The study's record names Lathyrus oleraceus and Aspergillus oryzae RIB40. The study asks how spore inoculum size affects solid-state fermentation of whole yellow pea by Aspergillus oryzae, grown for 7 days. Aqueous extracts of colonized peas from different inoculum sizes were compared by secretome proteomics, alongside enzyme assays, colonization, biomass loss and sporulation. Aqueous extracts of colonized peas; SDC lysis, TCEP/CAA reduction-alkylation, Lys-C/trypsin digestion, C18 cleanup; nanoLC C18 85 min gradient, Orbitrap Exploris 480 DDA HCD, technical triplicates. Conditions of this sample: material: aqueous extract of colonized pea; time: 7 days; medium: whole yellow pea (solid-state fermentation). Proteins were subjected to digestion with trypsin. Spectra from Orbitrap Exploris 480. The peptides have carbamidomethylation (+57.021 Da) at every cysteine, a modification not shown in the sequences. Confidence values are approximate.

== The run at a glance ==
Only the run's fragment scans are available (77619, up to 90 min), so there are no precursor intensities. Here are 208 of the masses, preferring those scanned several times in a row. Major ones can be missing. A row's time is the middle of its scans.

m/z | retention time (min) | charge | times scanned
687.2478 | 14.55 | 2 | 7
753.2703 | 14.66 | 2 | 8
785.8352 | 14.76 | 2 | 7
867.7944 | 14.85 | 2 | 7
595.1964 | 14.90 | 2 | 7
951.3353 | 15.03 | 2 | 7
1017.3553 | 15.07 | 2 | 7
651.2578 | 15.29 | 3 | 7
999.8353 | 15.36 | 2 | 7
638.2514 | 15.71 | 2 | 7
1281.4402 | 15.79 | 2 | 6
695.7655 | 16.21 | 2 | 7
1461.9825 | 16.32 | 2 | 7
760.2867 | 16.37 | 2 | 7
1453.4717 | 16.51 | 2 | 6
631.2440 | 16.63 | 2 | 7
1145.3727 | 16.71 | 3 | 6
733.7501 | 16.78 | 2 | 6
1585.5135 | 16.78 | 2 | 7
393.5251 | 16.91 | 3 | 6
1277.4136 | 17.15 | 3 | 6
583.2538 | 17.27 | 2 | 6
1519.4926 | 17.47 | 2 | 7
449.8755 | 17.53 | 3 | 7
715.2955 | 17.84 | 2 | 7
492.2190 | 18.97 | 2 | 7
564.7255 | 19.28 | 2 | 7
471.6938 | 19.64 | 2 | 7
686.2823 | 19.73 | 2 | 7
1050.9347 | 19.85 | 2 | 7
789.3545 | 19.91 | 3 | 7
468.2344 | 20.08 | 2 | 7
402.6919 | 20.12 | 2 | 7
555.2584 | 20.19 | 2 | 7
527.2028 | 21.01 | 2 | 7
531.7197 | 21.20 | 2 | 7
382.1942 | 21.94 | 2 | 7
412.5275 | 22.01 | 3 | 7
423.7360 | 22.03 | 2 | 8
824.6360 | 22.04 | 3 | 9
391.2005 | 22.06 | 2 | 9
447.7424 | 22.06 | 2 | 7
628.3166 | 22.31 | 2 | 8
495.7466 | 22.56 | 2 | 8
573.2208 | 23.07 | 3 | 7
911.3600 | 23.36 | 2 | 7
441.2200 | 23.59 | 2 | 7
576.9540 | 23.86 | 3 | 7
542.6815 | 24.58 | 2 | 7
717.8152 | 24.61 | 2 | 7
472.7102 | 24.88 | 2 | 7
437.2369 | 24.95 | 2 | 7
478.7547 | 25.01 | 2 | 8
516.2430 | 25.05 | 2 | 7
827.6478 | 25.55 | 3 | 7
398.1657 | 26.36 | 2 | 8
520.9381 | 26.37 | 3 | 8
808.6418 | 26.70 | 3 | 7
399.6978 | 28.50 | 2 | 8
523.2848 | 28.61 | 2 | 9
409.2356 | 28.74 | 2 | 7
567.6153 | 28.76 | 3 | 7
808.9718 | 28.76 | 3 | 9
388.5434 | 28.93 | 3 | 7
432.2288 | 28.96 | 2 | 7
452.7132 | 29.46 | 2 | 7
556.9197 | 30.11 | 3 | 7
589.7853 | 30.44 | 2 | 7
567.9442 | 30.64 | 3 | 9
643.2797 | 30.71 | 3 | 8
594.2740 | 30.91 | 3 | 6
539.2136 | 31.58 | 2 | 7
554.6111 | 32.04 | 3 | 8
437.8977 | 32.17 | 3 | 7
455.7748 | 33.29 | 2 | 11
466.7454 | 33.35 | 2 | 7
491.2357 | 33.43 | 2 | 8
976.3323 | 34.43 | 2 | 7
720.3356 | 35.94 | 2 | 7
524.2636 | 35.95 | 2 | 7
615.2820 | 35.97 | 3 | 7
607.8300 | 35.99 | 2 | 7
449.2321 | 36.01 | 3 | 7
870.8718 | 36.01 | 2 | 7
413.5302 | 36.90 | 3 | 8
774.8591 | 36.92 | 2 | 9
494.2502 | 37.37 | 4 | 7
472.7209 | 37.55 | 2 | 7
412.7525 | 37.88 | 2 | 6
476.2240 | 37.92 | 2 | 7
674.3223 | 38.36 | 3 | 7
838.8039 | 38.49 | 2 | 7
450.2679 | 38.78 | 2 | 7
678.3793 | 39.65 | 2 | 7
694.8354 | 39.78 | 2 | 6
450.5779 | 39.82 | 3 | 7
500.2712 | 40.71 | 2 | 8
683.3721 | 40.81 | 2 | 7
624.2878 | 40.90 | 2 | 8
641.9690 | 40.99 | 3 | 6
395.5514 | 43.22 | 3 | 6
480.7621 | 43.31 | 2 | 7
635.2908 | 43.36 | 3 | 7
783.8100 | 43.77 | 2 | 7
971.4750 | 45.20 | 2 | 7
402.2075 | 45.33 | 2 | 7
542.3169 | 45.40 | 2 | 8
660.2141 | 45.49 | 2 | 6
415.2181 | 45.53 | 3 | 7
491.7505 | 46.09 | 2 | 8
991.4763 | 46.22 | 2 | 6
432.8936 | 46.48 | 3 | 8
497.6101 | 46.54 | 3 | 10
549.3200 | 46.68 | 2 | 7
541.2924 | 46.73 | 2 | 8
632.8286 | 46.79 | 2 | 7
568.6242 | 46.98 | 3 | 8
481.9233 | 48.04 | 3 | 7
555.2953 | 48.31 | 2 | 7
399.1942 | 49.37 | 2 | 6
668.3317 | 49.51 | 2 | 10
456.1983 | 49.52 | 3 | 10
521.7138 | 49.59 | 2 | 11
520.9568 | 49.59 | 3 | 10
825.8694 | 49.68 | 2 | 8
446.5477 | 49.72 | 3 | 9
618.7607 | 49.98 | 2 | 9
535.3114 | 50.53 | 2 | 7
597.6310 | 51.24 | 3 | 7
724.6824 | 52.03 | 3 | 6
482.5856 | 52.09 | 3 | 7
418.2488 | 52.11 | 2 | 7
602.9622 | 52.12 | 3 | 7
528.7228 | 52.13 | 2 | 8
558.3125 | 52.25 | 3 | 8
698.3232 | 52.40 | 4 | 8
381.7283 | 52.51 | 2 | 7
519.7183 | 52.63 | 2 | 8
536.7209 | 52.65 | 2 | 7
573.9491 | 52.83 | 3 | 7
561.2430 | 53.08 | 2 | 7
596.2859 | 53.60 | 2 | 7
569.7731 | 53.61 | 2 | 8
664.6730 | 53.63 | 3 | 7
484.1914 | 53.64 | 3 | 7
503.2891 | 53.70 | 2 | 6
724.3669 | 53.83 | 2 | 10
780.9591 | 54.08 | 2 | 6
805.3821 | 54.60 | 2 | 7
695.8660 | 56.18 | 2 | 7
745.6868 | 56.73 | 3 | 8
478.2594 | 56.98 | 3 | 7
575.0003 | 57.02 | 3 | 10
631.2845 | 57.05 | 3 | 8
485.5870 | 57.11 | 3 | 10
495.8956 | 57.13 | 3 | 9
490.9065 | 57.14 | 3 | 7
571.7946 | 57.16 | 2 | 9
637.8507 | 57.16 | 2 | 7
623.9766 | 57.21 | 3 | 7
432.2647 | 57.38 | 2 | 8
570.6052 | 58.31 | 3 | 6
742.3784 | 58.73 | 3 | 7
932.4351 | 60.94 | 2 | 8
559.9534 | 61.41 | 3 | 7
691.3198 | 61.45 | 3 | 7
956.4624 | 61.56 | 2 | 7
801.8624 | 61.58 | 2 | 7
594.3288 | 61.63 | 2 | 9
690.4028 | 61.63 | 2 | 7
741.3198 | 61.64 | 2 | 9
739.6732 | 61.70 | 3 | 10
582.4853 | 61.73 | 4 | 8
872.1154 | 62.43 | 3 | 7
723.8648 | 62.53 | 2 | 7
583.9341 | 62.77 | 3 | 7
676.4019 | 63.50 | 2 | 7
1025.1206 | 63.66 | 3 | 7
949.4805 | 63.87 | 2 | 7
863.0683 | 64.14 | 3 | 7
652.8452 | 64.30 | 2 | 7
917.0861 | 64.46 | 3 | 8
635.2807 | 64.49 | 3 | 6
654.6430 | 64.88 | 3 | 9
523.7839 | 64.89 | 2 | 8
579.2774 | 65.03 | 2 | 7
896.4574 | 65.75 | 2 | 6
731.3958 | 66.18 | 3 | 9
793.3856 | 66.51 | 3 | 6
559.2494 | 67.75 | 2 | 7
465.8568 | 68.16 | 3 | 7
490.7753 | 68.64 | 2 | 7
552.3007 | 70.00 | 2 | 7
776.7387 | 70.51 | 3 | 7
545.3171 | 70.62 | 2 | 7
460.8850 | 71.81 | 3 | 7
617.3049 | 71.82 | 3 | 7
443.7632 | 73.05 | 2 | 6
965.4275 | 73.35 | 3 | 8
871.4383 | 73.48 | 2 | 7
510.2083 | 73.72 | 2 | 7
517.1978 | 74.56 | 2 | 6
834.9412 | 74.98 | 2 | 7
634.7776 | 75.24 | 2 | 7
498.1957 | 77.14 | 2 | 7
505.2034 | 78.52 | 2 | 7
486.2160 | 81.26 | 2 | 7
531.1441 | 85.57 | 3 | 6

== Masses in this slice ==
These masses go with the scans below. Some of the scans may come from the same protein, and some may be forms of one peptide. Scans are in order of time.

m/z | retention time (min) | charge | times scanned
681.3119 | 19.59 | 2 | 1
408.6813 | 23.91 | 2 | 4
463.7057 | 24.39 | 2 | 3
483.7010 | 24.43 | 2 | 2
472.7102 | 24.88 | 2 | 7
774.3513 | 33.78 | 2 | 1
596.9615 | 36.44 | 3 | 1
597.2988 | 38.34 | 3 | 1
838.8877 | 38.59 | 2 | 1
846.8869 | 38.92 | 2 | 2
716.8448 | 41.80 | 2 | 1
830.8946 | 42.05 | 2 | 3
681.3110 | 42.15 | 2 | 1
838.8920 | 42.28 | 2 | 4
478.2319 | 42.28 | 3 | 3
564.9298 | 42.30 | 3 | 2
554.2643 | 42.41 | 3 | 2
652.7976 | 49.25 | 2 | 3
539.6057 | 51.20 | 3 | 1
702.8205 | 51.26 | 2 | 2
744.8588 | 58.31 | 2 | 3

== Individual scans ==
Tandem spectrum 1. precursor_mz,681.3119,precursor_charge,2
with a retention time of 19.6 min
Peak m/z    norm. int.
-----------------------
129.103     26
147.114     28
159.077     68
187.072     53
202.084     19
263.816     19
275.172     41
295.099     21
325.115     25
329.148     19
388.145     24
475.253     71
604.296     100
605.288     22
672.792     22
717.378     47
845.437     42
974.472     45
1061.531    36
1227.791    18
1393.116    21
Annotated peaks:
147.114	y1
275.172	y2
475.253	y4
604.296	y5
717.378	y6
845.437	y7
974.472	y8
1061.531	y9
187.072	b2
388.145	b4
129.103	y1-H2O
159.077	a2
672.792	precursor-NH3^2+
202.084	NS internal
329.148	AEQ internal
Best hit: DANSEQIEAEQK (0.99)
Protein: DNA, SC005 (AO090005000386, Q2USK9)

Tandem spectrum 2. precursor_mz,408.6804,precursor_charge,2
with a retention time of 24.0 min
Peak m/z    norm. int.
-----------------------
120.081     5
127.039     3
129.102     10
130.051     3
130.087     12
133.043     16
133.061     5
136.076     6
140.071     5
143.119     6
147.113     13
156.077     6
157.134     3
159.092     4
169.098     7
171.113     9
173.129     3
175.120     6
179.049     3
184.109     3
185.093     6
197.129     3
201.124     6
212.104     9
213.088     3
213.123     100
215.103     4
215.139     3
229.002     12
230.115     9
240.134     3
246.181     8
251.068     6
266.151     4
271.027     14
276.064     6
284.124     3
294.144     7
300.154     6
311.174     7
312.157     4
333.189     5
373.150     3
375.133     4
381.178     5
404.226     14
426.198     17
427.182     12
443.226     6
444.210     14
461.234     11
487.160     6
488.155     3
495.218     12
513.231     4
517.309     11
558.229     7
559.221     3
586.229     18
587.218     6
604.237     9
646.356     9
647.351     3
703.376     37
Annotated peaks:
213.123	y2
373.150	y3
230.115	b2
444.210	b4
604.237	b5
212.104	b2-H2O
213.088	b2-NH3
311.174	b3-H2O
312.157	b3-NH3
426.198	b4-H2O
427.182	b4-NH3
586.229	b5-H2O
587.218	b5-NH3
375.133	VDC internal
133.043	imm C(cam)
Best hit: QTVDCPP (0.75); or something unlisted (0.25)
Protein: DNA, SC005 (AO090005000386, Q2USK9), if the peptide is right

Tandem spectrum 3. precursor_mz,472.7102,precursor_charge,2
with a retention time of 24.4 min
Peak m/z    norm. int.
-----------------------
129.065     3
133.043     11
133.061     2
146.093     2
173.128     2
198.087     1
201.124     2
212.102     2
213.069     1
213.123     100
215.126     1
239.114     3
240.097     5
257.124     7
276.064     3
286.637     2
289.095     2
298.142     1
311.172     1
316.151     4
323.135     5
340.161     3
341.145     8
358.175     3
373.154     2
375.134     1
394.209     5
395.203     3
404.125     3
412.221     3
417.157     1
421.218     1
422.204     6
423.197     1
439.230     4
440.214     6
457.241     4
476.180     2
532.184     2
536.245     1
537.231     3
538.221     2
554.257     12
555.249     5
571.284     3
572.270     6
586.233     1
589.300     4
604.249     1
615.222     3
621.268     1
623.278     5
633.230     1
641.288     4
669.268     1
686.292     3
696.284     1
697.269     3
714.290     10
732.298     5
Annotated peaks:
213.123	y2
373.154	y3
257.124	b2
358.175	b3
457.241	b4
572.270	b5
732.298	b6
239.114	b2-H2O
240.097	b2-NH3
340.161	b3-H2O
341.145	b3-NH3
439.230	b4-H2O
440.214	b4-NH3
554.257	b5-H2O
714.290	b6-H2O
173.128	TV-CO internal
201.124	TV internal
276.064	DC internal
298.142	TVD-H2O internal
316.151	TVD internal
375.134	VDC internal
476.180	TVDC internal
133.043	imm C(cam)
Best hit: QQTVDCPP (0.99)
Protein: DNA, SC005 (AO090005000386, Q2USK9)

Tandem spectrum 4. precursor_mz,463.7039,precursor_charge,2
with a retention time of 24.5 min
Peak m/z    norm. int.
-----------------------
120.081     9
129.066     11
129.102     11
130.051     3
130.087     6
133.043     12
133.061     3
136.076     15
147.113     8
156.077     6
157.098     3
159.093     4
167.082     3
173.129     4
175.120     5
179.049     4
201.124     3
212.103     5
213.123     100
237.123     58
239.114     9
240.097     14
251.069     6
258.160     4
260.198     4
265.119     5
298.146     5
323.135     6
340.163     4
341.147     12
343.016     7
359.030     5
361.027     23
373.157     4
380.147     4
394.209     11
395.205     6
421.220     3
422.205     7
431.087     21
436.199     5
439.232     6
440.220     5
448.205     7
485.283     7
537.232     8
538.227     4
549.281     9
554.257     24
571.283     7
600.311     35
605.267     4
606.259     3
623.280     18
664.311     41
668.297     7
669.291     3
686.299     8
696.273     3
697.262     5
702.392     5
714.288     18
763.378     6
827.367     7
Relative to scan 3, the neutral mass is about 18.01 Da lighter. Recurring here: scan 3's y2 and y3. Shifted by that mass: scan 3's b3 to 340.163, b4 to 439.232, b5 to 554.257, b6 to 714.288.
Annotated peaks:
213.123	y2
373.157	y3
340.163	b3
439.232	b4
554.257	b5
714.288	b6
239.114	b2-H2O
240.097	b2-NH3
323.135	b3-NH3
421.220	b4-H2O
422.205	b4-NH3
537.232	b5-NH3
696.273	b6-H2O
697.262	b6-NH3
686.299	a6
133.043	imm C(cam)
Best hit: QQT(-h2o)VDCPP (0.80); or QQTVD(-h2o)CPP (0.05)
Too few site-determining ions to place the modification firmly.
Protein: DNA, SC005 (AO090005000386, Q2USK9)

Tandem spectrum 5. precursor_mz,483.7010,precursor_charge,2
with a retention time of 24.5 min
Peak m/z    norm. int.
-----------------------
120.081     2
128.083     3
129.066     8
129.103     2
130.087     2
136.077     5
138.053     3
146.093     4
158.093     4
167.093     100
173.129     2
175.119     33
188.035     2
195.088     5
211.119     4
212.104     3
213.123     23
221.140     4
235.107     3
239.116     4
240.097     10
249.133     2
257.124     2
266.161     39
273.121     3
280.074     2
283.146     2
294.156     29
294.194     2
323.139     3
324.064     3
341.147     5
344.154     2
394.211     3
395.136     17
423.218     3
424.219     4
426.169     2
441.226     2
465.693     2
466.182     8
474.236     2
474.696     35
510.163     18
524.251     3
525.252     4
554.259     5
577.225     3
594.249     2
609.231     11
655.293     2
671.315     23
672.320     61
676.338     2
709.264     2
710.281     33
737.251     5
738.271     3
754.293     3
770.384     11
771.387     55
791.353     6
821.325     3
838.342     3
Relative to scan 3, the neutral mass is about 21.98 Da heavier. Shared peaks include scan 3's b2 and y2. Shifted by that mass: scan 3's b5 to 594.249.
Annotated peaks:
213.123	y2
510.163	y4
609.231	y5
710.281	y6
838.342	y7
257.124	b2
594.249	b5
239.116	b2-H2O
240.097	b2-NH3
341.147	b3-NH3
577.225	b5-NH3
737.251	b6-NH3
474.696	precursor-H2O^2+
Best hit: QQTVDCPP plus a sodium ion in place of a proton (+21.982 Da), site not determined (0.90)
Protein: DNA, SC005 (AO090005000386, Q2USK9)

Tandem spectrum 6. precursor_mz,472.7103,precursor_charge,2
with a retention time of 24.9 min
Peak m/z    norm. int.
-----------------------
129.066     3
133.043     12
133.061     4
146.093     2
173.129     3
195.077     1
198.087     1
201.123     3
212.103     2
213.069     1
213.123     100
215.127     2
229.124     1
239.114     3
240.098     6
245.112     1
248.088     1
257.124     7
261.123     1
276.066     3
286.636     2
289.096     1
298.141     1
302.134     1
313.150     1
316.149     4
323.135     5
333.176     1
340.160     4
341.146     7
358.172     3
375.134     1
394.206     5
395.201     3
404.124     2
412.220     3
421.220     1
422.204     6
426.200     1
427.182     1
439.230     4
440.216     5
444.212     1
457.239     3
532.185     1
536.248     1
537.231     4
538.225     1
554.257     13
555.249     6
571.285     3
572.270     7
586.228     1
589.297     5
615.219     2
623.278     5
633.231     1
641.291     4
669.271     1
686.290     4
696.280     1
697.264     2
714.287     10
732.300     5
Same precursor as scan 3 and at about the same time. Shared peaks include that scan's b2, b3, b4, b5, b6 and y2.
Annotated peaks:
213.123	y2
257.124	b2
358.172	b3
457.239	b4
572.270	b5
732.300	b6
239.114	b2-H2O
240.098	b2-NH3
340.160	b3-H2O
341.146	b3-NH3
439.230	b4-H2O
440.216	b4-NH3
554.257	b5-H2O
714.287	b6-H2O
173.129	TV-CO internal
201.123	TV internal
276.066	DC internal
298.141	TVD-H2O internal
316.149	TVD internal
375.134	VDC internal
444.212	QTVD internal
133.043	imm C(cam)
Best hit: QQTVDCPP (0.99)
Protein: DNA, SC005 (AO090005000386, Q2USK9)

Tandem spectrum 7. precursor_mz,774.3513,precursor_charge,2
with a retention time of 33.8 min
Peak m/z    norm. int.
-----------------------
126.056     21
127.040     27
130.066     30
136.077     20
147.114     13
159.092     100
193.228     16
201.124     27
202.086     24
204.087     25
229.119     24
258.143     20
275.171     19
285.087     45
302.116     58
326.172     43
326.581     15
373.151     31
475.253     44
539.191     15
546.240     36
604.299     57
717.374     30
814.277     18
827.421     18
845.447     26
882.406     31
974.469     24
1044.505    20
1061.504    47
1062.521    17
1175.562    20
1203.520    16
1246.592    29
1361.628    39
Compared with scan 1, this peptide measures about 186.08 Da heavier. Shared peaks include scan 1's y1, y2, y4, y5, y6, y7 and y8. Moved by the same mass: scan 1's b2 to 373.151 (b3 here).
Annotated peaks:
147.114	y1
275.171	y2
475.253	y4
604.299	y5
717.374	y6
845.447	y7
974.469	y8
1061.504	y9
1175.562	y10
1246.592	y11
1361.628	y12
302.116	b2
373.151	b3
258.143	y2-NH3
827.421	y7-H2O
159.092	imm W
Best hit: WDANSEQIEAEQK (0.99)
Protein: DNA, SC005 (AO090005000386, Q2USK9)

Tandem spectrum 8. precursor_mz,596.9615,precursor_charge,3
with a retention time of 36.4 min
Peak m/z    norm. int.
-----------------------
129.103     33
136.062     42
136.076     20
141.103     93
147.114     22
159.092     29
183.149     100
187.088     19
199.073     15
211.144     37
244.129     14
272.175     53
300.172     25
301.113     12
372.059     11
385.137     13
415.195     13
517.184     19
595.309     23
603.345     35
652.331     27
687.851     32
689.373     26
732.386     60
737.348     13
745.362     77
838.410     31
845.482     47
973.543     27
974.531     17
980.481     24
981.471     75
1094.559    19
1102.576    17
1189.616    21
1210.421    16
Annotated peaks:
147.114	y1
603.345	y5
732.386	y6
845.482	y7
973.543	y8
1102.576	y9
1189.616	y10
595.309	y10^2+
652.331	y11^2+
687.851	y12^2+
745.362	y13^2+
838.410	y14^2+
300.172	b2
415.195	b3
129.103	y1-H2O
272.175	a2
301.113	DAN internal
159.092	imm W
Best hit: LWDANSEQIEAEQKK (0.99)
Protein: DNA, SC005 (AO090005000386, Q2USK9)

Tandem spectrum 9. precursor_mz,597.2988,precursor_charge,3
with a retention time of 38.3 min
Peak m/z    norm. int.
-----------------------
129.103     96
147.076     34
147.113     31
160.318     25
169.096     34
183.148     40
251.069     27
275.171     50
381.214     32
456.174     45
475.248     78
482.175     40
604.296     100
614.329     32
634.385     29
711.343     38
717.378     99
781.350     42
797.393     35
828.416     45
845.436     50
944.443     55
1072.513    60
Annotated peaks:
147.113	y1
275.171	y2
475.248	y4
604.296	y5
717.378	y6
845.436	y7
614.329	b5
944.443	b8
1072.513	b9
129.103	y1-H2O
828.416	y7-NH3
711.343	b6-NH3
797.393	b7-H2O
Best hit: KLWDANSEQIEAEQK selected as M+1 (0.99)
Protein: DNA, SC005 (AO090005000386, Q2USK9)

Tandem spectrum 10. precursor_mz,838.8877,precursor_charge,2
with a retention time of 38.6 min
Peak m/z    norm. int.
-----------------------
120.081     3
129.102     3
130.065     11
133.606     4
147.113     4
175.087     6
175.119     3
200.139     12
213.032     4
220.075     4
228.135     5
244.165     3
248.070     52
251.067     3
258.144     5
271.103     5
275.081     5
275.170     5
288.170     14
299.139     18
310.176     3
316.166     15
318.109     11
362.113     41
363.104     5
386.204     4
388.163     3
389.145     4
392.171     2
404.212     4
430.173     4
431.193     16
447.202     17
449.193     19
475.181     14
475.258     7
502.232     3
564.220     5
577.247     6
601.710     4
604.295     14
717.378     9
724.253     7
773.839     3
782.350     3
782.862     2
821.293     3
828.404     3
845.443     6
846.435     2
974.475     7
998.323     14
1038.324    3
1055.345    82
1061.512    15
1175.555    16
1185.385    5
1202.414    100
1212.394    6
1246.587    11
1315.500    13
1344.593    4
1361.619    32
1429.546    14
Relative to scan 7, the neutral mass is about 129.07 Da heavier. Shared peaks include that scan's y5, y6, y7, y8, y9, y10, y11 and y12. Moved by the same mass: that scan's b2 to 431.193 (b3 here), b3 to 502.232 (b4 here).
Annotated peaks:
147.113	y1
275.170	y2
404.212	y3
604.295	y5
717.378	y6
845.443	y7
974.475	y8
1061.512	y9
1175.555	y10
1246.587	y11
1361.619	y12
782.350	y13^2+
316.166	b2
431.193	b3
502.232	b4
129.102	y1-H2O
258.144	y2-NH3
386.204	y3-H2O
828.404	y7-NH3
1344.593	y12-NH3
773.839	y13-NH3^2+
288.170	a2
389.145	W(ox)DA internal
Best hit: LW(ox)DANSEQIEAEQK (0.90)
Protein: DNA, SC005 (AO090005000386, Q2USK9)

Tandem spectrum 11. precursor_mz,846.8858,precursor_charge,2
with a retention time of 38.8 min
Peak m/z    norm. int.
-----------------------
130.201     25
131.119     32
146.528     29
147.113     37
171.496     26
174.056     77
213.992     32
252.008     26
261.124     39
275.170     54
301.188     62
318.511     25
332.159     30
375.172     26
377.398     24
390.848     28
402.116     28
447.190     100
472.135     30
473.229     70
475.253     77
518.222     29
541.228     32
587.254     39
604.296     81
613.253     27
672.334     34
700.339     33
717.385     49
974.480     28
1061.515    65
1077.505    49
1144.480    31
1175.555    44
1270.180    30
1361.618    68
Relative to scan 10, this peptide measures about 16.00 Da heavier. Recurring here: scan 10's y1, y2, y5, y6, y8, y9, y10 and y12. Shifted by that mass: scan 10's b2 to 332.159, b3 to 447.190, b4 to 518.222.
Annotated peaks:
147.113	y1
275.170	y2
475.253	y4
604.296	y5
717.385	y6
974.480	y8
1061.515	y9
1175.555	y10
1361.618	y12
332.159	b2
447.190	b3
518.222	b4
Best hit: LW(diox)DANSEQIEAEQK (0.90)
Protein: DNA, SC005 (AO090005000386, Q2USK9)

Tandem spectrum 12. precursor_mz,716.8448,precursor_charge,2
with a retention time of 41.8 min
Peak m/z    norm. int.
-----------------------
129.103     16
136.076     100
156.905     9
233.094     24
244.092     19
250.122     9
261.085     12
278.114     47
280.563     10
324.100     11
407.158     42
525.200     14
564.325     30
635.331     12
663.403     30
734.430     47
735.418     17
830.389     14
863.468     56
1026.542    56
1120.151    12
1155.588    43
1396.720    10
Annotated peaks:
564.325	y4
663.403	y5
734.430	y6
863.468	y7
1026.542	y8
1155.588	y9
278.114	b2
407.158	b3
129.103	y1-H2O
261.085	b2-NH3
250.122	a2
244.092	NE internal
136.076	imm Y
Best hit: YNEYEAVFNRK (0.99)
Protein: DNA, SC005 (AO090005000386, Q2USK9)

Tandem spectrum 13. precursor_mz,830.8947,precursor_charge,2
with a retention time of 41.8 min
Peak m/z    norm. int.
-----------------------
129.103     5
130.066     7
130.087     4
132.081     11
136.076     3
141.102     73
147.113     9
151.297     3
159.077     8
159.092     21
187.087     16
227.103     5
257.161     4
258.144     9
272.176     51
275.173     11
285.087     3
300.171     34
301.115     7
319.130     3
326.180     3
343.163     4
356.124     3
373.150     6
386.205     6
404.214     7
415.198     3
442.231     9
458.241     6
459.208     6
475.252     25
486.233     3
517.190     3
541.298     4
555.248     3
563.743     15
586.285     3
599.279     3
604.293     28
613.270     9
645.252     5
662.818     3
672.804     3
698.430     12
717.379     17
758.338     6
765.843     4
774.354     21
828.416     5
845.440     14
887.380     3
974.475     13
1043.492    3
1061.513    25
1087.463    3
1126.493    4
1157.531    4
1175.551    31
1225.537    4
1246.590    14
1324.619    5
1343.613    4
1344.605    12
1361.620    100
Compared with scan 10, this peptide measures about 15.99 Da lighter. Recurring here: scan 10's y5, y6, y7, y8, y9, y10, y11 and y12. Moved by the same mass, divided by the ion's charge: that scan's b3 to 415.198, y13^2+ to 774.354.
Annotated peaks:
147.113	y1
275.173	y2
404.214	y3
475.252	y4
604.293	y5
717.379	y6
845.440	y7
974.475	y8
1061.513	y9
1175.551	y10
1246.590	y11
1361.620	y12
774.354	y13^2+
300.171	b2
415.198	b3
486.233	b4
129.103	y1-H2O
130.087	y1-NH3
257.161	y2-H2O
258.144	y2-NH3
386.205	y3-H2O
586.285	y5-H2O
828.416	y7-NH3
1043.492	y9-H2O
1343.613	y12-H2O
1344.605	y12-NH3
672.804	y12-NH3^2+
765.843	y13-NH3^2+
272.176	a2
458.241	a4
301.115	DAN internal
373.150	WDA internal
442.231	QIEA internal
159.092	imm W
Best hit: LWDANSEQIEAEQK (0.99)
Protein: DNA, SC005 (AO090005000386, Q2USK9)

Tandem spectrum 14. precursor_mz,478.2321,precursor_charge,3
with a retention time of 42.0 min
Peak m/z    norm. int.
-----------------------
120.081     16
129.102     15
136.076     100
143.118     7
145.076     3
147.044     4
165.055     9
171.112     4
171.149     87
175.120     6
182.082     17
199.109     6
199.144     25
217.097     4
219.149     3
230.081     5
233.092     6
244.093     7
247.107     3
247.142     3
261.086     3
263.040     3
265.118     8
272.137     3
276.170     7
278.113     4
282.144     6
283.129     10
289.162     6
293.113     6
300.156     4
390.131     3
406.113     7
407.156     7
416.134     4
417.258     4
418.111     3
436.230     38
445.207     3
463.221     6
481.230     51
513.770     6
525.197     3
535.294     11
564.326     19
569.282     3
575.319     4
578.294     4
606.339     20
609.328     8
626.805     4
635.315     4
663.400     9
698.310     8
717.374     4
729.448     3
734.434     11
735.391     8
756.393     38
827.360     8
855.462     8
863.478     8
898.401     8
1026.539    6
The same neutral mass as scan 12, in a different charge state and at about the same time. Recurring here: scan 12's b2, b3, y4, y5, y6, y7 and y8.
Annotated peaks:
417.258	y3
564.326	y4
663.400	y5
734.434	y6
863.478	y7
1026.539	y8
513.770	y8^2+
578.294	y9^2+
635.315	y10^2+
278.113	b2
407.156	b3
129.102	y1-H2O
569.282	y9-H2O^2+
626.805	y10-NH3^2+
261.086	b2-NH3
390.131	b3-NH3
282.144	EAV-H2O internal
300.156	EAV internal
463.221	YEAV internal
120.081	imm F
136.076	imm Y
Best hit: YNEYEAVFNRK (0.99)
Protein: DNA, SC005 (AO090005000386, Q2USK9)

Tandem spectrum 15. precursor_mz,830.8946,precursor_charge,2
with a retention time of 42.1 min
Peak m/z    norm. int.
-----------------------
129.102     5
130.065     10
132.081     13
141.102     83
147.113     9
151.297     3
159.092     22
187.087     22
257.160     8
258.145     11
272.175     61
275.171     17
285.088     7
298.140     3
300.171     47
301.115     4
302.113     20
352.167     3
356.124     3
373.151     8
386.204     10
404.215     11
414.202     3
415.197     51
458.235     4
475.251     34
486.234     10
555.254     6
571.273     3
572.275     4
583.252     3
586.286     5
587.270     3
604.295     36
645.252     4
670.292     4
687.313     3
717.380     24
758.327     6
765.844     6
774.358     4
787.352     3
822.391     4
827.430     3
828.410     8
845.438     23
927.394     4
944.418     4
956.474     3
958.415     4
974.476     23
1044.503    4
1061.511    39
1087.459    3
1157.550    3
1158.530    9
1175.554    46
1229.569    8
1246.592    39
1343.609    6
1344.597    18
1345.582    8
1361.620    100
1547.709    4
Same precursor as scan 13 and at about the same time. Recurring here: scan 13's y6, y7, y8, y9, y10, y11, y12 and y13^2+.
Annotated peaks:
147.113	y1
275.171	y2
404.215	y3
475.251	y4
604.295	y5
717.380	y6
845.438	y7
974.476	y8
1061.511	y9
1175.554	y10
1246.592	y11
1361.620	y12
1547.709	y13
774.358	y13^2+
300.171	b2
415.197	b3
486.234	b4
687.313	b6
944.418	b8
129.102	y1-H2O
257.160	y2-H2O
258.145	y2-NH3
386.204	y3-H2O
586.286	y5-H2O
587.270	y5-NH3
827.430	y7-H2O
828.410	y7-NH3
956.474	y8-H2O
1157.550	y10-H2O
1158.530	y10-NH3
1229.569	y11-NH3
1343.609	y12-H2O
1344.597	y12-NH3
765.844	y13-NH3^2+
583.252	b5-NH3
927.394	b8-NH3
272.175	a2
301.115	DAN internal
302.113	WD internal
373.151	WDA internal
159.092	imm W
Best hit: LWDANSEQIEAEQK (0.99)
Protein: DNA, SC005 (AO090005000386, Q2USK9)

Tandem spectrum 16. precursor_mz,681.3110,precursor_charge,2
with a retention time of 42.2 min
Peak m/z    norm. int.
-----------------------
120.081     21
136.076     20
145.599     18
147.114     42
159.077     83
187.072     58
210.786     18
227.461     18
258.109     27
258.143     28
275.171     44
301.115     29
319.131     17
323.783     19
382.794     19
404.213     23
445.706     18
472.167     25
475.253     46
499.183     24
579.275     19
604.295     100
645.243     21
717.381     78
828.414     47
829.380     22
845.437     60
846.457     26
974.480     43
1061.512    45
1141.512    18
Same precursor as scan 1, but 23 min later. Shared peaks include scan 1's y1, y2, y4, y5, y6, y7, y8 and y9.
Annotated peaks:
147.114	y1
275.171	y2
404.213	y3
475.253	y4
604.295	y5
717.381	y6
845.437	y7
974.480	y8
1061.512	y9
187.072	b2
301.115	b3
645.243	b6
258.143	y2-NH3
828.414	y7-NH3
579.275	y10-H2O^2+
499.183	b5-H2O
159.077	a2
258.109	EQ internal
Best hit: DANSEQIEAEQK (0.99)
Protein: DNA, SC005 (AO090005000386, Q2USK9)

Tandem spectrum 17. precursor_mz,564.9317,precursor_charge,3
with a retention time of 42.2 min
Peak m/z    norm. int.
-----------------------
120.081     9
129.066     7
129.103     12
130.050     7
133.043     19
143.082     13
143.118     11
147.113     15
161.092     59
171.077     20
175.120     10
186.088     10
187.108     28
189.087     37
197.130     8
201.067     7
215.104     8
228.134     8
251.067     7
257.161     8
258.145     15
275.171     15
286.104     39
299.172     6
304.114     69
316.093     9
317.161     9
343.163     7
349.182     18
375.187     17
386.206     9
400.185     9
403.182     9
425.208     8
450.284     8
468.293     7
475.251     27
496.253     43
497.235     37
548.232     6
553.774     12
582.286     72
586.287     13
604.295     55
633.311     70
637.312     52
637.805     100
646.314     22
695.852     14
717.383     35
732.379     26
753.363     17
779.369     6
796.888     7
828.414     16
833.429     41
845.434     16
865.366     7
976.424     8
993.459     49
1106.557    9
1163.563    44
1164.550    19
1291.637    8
Annotated peaks:
147.113	y1
275.171	y2
475.251	y4
604.295	y5
717.383	y6
845.434	y7
129.103	y1-H2O
257.161	y2-H2O
258.145	y2-NH3
386.206	y3-H2O
586.287	y5-H2O
828.414	y7-NH3
Best hit: LW(diox)DANSEQIEAEQK (0.35); or something unlisted (0.65)
Protein: DNA, SC005 (AO090005000386, Q2USK9), if the peptide is right

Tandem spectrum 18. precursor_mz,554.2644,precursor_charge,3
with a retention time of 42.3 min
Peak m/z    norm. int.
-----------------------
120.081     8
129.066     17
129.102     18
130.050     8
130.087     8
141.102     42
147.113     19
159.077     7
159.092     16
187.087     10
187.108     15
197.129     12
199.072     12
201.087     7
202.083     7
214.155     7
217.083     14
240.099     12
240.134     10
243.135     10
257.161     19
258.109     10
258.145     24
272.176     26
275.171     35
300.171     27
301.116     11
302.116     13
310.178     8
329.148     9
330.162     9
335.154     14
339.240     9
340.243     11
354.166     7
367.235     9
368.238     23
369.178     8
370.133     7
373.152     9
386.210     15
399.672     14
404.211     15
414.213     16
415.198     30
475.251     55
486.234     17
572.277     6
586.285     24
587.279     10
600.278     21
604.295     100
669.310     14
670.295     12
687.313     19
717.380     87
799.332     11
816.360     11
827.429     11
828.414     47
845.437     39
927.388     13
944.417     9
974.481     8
Same neutral mass as scan 15, at another charge and at about the same time. Shared peaks include that scan's y1, y2, y3, y4, y5, y6, y7 and y8.
Annotated peaks:
147.113	y1
275.171	y2
404.211	y3
475.251	y4
604.295	y5
717.380	y6
845.437	y7
974.481	y8
300.171	b2
415.198	b3
486.234	b4
600.278	b5
687.313	b6
816.360	b7
944.417	b8
129.102	y1-H2O
130.087	y1-NH3
257.161	y2-H2O
258.145	y2-NH3
586.285	y5-H2O
827.429	y7-H2O
828.414	y7-NH3
414.213	y7-H2O^2+
799.332	b7-NH3
927.388	b8-NH3
272.176	a2
199.072	SE-H2O internal
201.087	EA internal
202.083	NS internal
217.083	SE internal
240.099	EQ-H2O internal
243.135	IE internal
258.109	EQ internal
301.116	DAN internal
302.116	WD internal
329.148	AEQ internal
373.152	WDA internal
159.092	imm W
Best hit: LWDANSEQIEAEQK (0.99)
Protein: DNA, SC005 (AO090005000386, Q2USK9)

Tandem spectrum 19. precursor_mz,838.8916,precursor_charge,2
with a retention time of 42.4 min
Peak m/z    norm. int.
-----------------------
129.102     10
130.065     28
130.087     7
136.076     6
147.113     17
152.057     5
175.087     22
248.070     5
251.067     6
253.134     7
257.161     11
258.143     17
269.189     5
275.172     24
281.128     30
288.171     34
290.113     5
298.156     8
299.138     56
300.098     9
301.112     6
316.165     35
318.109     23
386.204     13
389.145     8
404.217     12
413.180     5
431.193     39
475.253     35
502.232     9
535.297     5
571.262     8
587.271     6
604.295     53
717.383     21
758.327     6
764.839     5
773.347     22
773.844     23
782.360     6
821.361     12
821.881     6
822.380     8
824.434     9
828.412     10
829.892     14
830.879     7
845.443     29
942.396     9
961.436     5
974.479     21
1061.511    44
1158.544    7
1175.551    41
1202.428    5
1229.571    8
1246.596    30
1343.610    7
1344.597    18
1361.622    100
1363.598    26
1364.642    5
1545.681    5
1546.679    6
Same precursor as scan 10, but 4 min later. Recurring here: scan 10's y6, y7, y8, y9, y10, y11, y12 and y13^2+.
Annotated peaks:
147.113	y1
275.172	y2
404.217	y3
475.253	y4
604.295	y5
717.383	y6
845.443	y7
974.479	y8
1061.511	y9
1175.551	y10
1246.596	y11
1361.622	y12
782.360	y13^2+
316.165	b2
431.193	b3
502.232	b4
129.102	y1-H2O
130.087	y1-NH3
257.161	y2-H2O
258.143	y2-NH3
386.204	y3-H2O
587.271	y5-NH3
828.412	y7-NH3
1158.544	y10-NH3
1229.571	y11-NH3
1343.610	y12-H2O
1344.597	y12-NH3
1545.681	y13-H2O
1546.679	y13-NH3
773.347	y13-H2O^2+
773.844	y13-NH3^2+
298.156	b2-H2O
413.180	b3-H2O
942.396	b8-H2O
288.171	a2
829.892	precursor-H2O^2+
290.113	W(ox)D-CO internal
301.112	DAN internal
318.109	W(ox)D internal
389.145	W(ox)DA internal
Best hit: LW(ox)DANSEQIEAEQK (0.90)
Protein: DNA, SC005 (AO090005000386, Q2USK9)

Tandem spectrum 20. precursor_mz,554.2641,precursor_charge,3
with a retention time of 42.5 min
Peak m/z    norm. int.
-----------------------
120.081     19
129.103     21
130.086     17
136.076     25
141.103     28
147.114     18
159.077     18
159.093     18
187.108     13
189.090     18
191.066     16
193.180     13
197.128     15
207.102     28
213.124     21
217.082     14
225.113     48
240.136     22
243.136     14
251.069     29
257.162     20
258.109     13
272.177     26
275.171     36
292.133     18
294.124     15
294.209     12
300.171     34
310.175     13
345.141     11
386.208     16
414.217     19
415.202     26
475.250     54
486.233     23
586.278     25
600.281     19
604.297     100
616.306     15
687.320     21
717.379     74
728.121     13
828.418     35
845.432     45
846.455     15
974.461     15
Same precursor as scan 18 and at about the same time. Recurring here: scan 18's b6, y1, y2, y4, y5, y6, y7 and y8.
Annotated peaks:
147.114	y1
275.171	y2
475.250	y4
604.297	y5
717.379	y6
845.432	y7
974.461	y8
300.171	b2
415.202	b3
486.233	b4
600.281	b5
687.320	b6
129.103	y1-H2O
130.086	y1-NH3
257.162	y2-H2O
386.208	y3-H2O
586.278	y5-H2O
828.418	y7-NH3
414.217	y7-H2O^2+
272.177	a2
217.082	SE internal
243.136	IE internal
258.109	EQ internal
345.141	SEQ internal
159.093	imm W
Best hit: LWDANSEQIEAEQK (0.99)
Protein: DNA, SC005 (AO090005000386, Q2USK9)

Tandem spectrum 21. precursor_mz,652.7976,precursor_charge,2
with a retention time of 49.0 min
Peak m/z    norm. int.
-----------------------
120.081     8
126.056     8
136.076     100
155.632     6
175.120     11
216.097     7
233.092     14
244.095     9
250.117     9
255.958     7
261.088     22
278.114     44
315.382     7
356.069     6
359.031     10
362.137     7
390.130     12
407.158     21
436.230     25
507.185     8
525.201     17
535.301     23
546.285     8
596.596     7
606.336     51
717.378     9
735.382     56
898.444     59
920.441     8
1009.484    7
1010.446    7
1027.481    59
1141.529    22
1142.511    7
Compared with scan 14, this peptide measures about 128.09 Da lighter. Shared peaks include scan 14's b2 and b3. Shifted by that mass: scan 14's y4 to 436.230 (y3 here), y5 to 535.301 (y4 here), y6 to 606.336 (y5 here), y7 to 735.382 (y6 here), y8 to 898.444 (y7 here).
Annotated peaks:
175.120	y1
436.230	y3
535.301	y4
606.336	y5
735.382	y6
898.444	y7
1027.481	y8
1141.529	y9
278.114	b2
407.158	b3
717.378	y6-H2O
1009.484	y8-H2O
261.088	b2-NH3
390.130	b3-NH3
250.117	a2
216.097	NE-CO internal
244.095	NE internal
120.081	imm F
136.076	imm Y
Best hit: YNEYEAVFNR (0.99)
Protein: DNA, SC005 (AO090005000386, Q2USK9)

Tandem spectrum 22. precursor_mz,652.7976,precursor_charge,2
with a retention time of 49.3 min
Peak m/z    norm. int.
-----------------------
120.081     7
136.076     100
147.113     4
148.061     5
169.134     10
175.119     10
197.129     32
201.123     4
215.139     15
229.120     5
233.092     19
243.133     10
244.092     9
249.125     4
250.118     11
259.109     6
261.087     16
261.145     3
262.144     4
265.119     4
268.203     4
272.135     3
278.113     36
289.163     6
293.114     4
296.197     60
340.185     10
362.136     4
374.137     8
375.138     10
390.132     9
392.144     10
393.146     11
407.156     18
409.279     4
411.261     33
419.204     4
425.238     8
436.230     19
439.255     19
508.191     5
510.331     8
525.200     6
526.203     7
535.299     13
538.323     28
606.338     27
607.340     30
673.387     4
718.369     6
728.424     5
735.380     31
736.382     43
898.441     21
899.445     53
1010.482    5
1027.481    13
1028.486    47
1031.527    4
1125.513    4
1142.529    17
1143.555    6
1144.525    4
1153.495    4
Same precursor as scan 21 and at about the same time. The peaks in common include that scan's b3, y1, y3, y4, y5, y6, y7 and y8.
Annotated peaks:
175.119	y1
289.163	y2
436.230	y3
535.299	y4
606.338	y5
735.380	y6
898.441	y7
1027.481	y8
278.113	b2
407.156	b3
272.135	y2-NH3
419.204	y3-NH3
261.087	b2-NH3
390.132	b3-NH3
250.118	a2
120.081	imm F
136.076	imm Y
Best hit: YNEYEAVFNR (0.99)
Protein: DNA, SC005 (AO090005000386, Q2USK9)

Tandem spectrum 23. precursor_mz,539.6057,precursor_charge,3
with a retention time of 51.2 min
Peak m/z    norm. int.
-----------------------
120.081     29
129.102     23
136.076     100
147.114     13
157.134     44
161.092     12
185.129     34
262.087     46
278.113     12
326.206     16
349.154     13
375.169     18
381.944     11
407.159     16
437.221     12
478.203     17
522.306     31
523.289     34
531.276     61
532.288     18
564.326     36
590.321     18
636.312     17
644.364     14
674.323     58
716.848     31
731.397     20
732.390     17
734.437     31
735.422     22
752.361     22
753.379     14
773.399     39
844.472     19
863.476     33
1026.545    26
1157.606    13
Compared with scan 12, the neutral mass is about 184.12 Da heavier. Shared peaks include scan 12's y4, y6, y7 and y8.
Annotated peaks:
147.114	y1
564.326	y4
734.437	y6
863.476	y7
1026.545	y8
716.848	y11^2+
752.361	y12^2+
185.129	b2
129.102	y1-H2O
157.134	a2
278.113	YN internal
349.154	AYN internal
407.159	YNE internal
120.081	imm F
136.076	imm Y
Best hit: IAYNEYEAVFNRK (0.99)
Protein: DNA, SC005 (AO090005000386, Q2USK9)

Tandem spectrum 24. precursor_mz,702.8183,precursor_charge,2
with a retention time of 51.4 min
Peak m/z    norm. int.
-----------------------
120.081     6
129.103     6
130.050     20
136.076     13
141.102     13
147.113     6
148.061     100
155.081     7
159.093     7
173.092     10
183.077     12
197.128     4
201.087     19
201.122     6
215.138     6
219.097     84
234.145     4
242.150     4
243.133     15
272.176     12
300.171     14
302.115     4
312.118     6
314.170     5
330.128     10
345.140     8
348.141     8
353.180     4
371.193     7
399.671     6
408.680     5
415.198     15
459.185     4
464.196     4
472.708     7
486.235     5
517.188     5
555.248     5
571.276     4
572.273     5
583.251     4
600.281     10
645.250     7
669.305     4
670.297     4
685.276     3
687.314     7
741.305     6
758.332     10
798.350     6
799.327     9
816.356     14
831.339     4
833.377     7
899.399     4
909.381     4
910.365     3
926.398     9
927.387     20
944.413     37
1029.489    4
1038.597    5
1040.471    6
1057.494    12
Compared with scan 20, the neutral mass is about 256.15 Da lighter. Recurring here: that scan's b2, b3, b4, b5 and b6. Shifted by that mass: that scan's y4 to 219.097 (y2 here), y5 to 348.141 (y3 here).
Annotated peaks:
148.061	y1
219.097	y2
348.141	y3
300.171	b2
415.198	b3
486.235	b4
600.281	b5
687.314	b6
816.356	b7
944.413	b8
1057.494	b9
130.050	y1-H2O
201.087	y2-H2O
330.128	y3-H2O
571.276	y5-H2O
583.251	b5-NH3
669.305	b6-H2O
798.350	b7-H2O
799.327	b7-NH3
926.398	b8-H2O
927.387	b8-NH3
1040.471	b9-NH3
272.176	a2
215.138	IE-CO internal
242.150	QI internal
243.133	IE internal
302.115	WD internal
314.170	IEA internal
345.140	SEQ internal
353.180	EQI-H2O internal
371.193	EQI internal
459.185	NSEQ internal
159.093	imm W
Best hit: LWDANSEQIEAE (0.99)
Protein: DNA, SC005 (AO090005000386, Q2USK9)

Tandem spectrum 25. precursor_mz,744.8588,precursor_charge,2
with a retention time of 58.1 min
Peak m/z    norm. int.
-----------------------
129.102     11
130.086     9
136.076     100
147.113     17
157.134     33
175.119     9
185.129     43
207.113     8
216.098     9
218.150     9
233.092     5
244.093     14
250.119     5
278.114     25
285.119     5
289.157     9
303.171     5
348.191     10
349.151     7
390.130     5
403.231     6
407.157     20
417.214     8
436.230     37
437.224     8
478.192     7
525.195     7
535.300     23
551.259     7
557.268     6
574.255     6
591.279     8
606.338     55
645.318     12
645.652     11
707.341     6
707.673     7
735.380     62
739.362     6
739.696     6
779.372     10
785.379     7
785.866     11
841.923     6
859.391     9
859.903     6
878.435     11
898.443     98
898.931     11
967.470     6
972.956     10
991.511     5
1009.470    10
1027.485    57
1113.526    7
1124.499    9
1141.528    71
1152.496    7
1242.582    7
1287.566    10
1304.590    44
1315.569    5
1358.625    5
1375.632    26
Compared with scan 23, this peptide measures about 128.09 Da lighter. Recurring here: that scan's b2. Moved by the same mass: scan 23's y4 to 436.230 (y3 here), y6 to 606.338 (y5 here), y7 to 735.380 (y6 here), y8 to 898.443 (y7 here).
Annotated peaks:
175.119	y1
436.230	y3
535.300	y4
606.338	y5
735.380	y6
898.443	y7
1027.485	y8
1141.528	y9
1304.590	y10
1375.632	y11
185.129	b2
348.191	b3
591.279	b5
1009.470	y8-H2O
1124.499	y9-NH3
1287.566	y10-NH3
574.255	b5-NH3
157.134	a2
216.098	NE-CO internal
244.093	NE internal
250.119	YN-CO internal
278.114	YN internal
349.151	AYN internal
407.157	YNE internal
478.192	AYNE internal
136.076	imm Y
Best hit: IAYNEYEAVFNR (0.99)
Protein: DNA, SC005 (AO090005000386, Q2USK9)

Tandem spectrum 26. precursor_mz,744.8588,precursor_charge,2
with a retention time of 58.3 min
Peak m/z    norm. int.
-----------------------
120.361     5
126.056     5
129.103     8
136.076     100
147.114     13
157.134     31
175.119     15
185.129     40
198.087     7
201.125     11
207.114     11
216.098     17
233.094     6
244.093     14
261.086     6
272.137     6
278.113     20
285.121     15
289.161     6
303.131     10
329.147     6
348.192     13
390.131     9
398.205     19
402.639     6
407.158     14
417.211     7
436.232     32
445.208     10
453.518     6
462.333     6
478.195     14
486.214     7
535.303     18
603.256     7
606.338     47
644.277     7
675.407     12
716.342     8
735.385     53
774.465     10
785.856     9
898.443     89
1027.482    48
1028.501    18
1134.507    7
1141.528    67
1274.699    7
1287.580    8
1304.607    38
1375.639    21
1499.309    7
The same precursor as scan 25 and at about the same time. Shared peaks include that scan's y4, y5, y6, y7, y8, y9, y10 and y11.
Annotated peaks:
175.119	y1
289.161	y2
436.232	y3
535.303	y4
606.338	y5
735.385	y6
898.443	y7
1027.482	y8
1141.528	y9
1304.607	y10
1375.639	y11
185.129	b2
348.192	b3
272.137	y2-NH3
1287.580	y10-NH3
445.208	b4-NH3
157.134	a2
216.098	NE-CO internal
244.093	NE internal
278.113	YN internal
407.158	YNE internal
478.195	AYNE internal
136.076	imm Y
Best hit: IAYNEYEAVFNR (0.99)
Protein: DNA, SC005 (AO090005000386, Q2USK9)

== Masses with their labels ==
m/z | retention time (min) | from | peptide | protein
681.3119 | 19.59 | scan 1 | DANSEQIEAEQK | DNA, SC005 (Q2USK9)
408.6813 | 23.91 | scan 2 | QTVDCPP (uncertain) | DNA, SC005 (Q2USK9), if the peptide is right
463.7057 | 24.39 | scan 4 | QQT(-h2o)VDCPP (site uncertain) | DNA, SC005 (Q2USK9)
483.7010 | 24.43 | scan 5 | QQTVDCPP plus a sodium ion in place of a proton (+21.982 Da), site not determined | DNA, SC005 (Q2USK9)
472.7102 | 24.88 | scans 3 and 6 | QQTVDCPP | DNA, SC005 (Q2USK9)
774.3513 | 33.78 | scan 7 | WDANSEQIEAEQK | DNA, SC005 (Q2USK9)
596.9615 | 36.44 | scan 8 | LWDANSEQIEAEQKK | DNA, SC005 (Q2USK9)
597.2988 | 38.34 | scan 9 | KLWDANSEQIEAEQK selected as M+1 | DNA, SC005 (Q2USK9)
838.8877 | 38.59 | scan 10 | LW(ox)DANSEQIEAEQK | DNA, SC005 (Q2USK9)
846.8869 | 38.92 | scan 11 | LW(diox)DANSEQIEAEQK | DNA, SC005 (Q2USK9)
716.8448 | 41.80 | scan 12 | YNEYEAVFNRK | DNA, SC005 (Q2USK9)
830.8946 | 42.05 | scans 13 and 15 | LWDANSEQIEAEQK | DNA, SC005 (Q2USK9)
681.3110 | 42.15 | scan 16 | DANSEQIEAEQK | DNA, SC005 (Q2USK9)
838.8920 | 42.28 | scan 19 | LW(ox)DANSEQIEAEQK | DNA, SC005 (Q2USK9)
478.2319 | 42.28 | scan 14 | YNEYEAVFNRK | DNA, SC005 (Q2USK9)
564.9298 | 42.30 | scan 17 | LW(diox)DANSEQIEAEQK (only a guess) | DNA, SC005 (Q2USK9), if the peptide is right
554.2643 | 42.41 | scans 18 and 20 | LWDANSEQIEAEQK | DNA, SC005 (Q2USK9)
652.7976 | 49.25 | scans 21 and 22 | YNEYEAVFNR | DNA, SC005 (Q2USK9)
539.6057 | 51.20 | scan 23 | IAYNEYEAVFNRK | DNA, SC005 (Q2USK9)
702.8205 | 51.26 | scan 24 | LWDANSEQIEAE | DNA, SC005 (Q2USK9)
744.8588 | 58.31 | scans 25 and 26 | IAYNEYEAVFNR | DNA, SC005 (Q2USK9)

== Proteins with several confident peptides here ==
- Scans 1, 3, 4, 5, 6, 7, 8, 9, 10, 11, 12, 13, 14, 15, 16, 18, 19, 20, 21, 22, 23, 24, 25 and 26: 11 peptides of DNA, SC005 (AO090005000386, Q2USK9). These scans cover residues 242-269 and 277-284 of its 284 residues. Scans 2 and 17 may belong here too.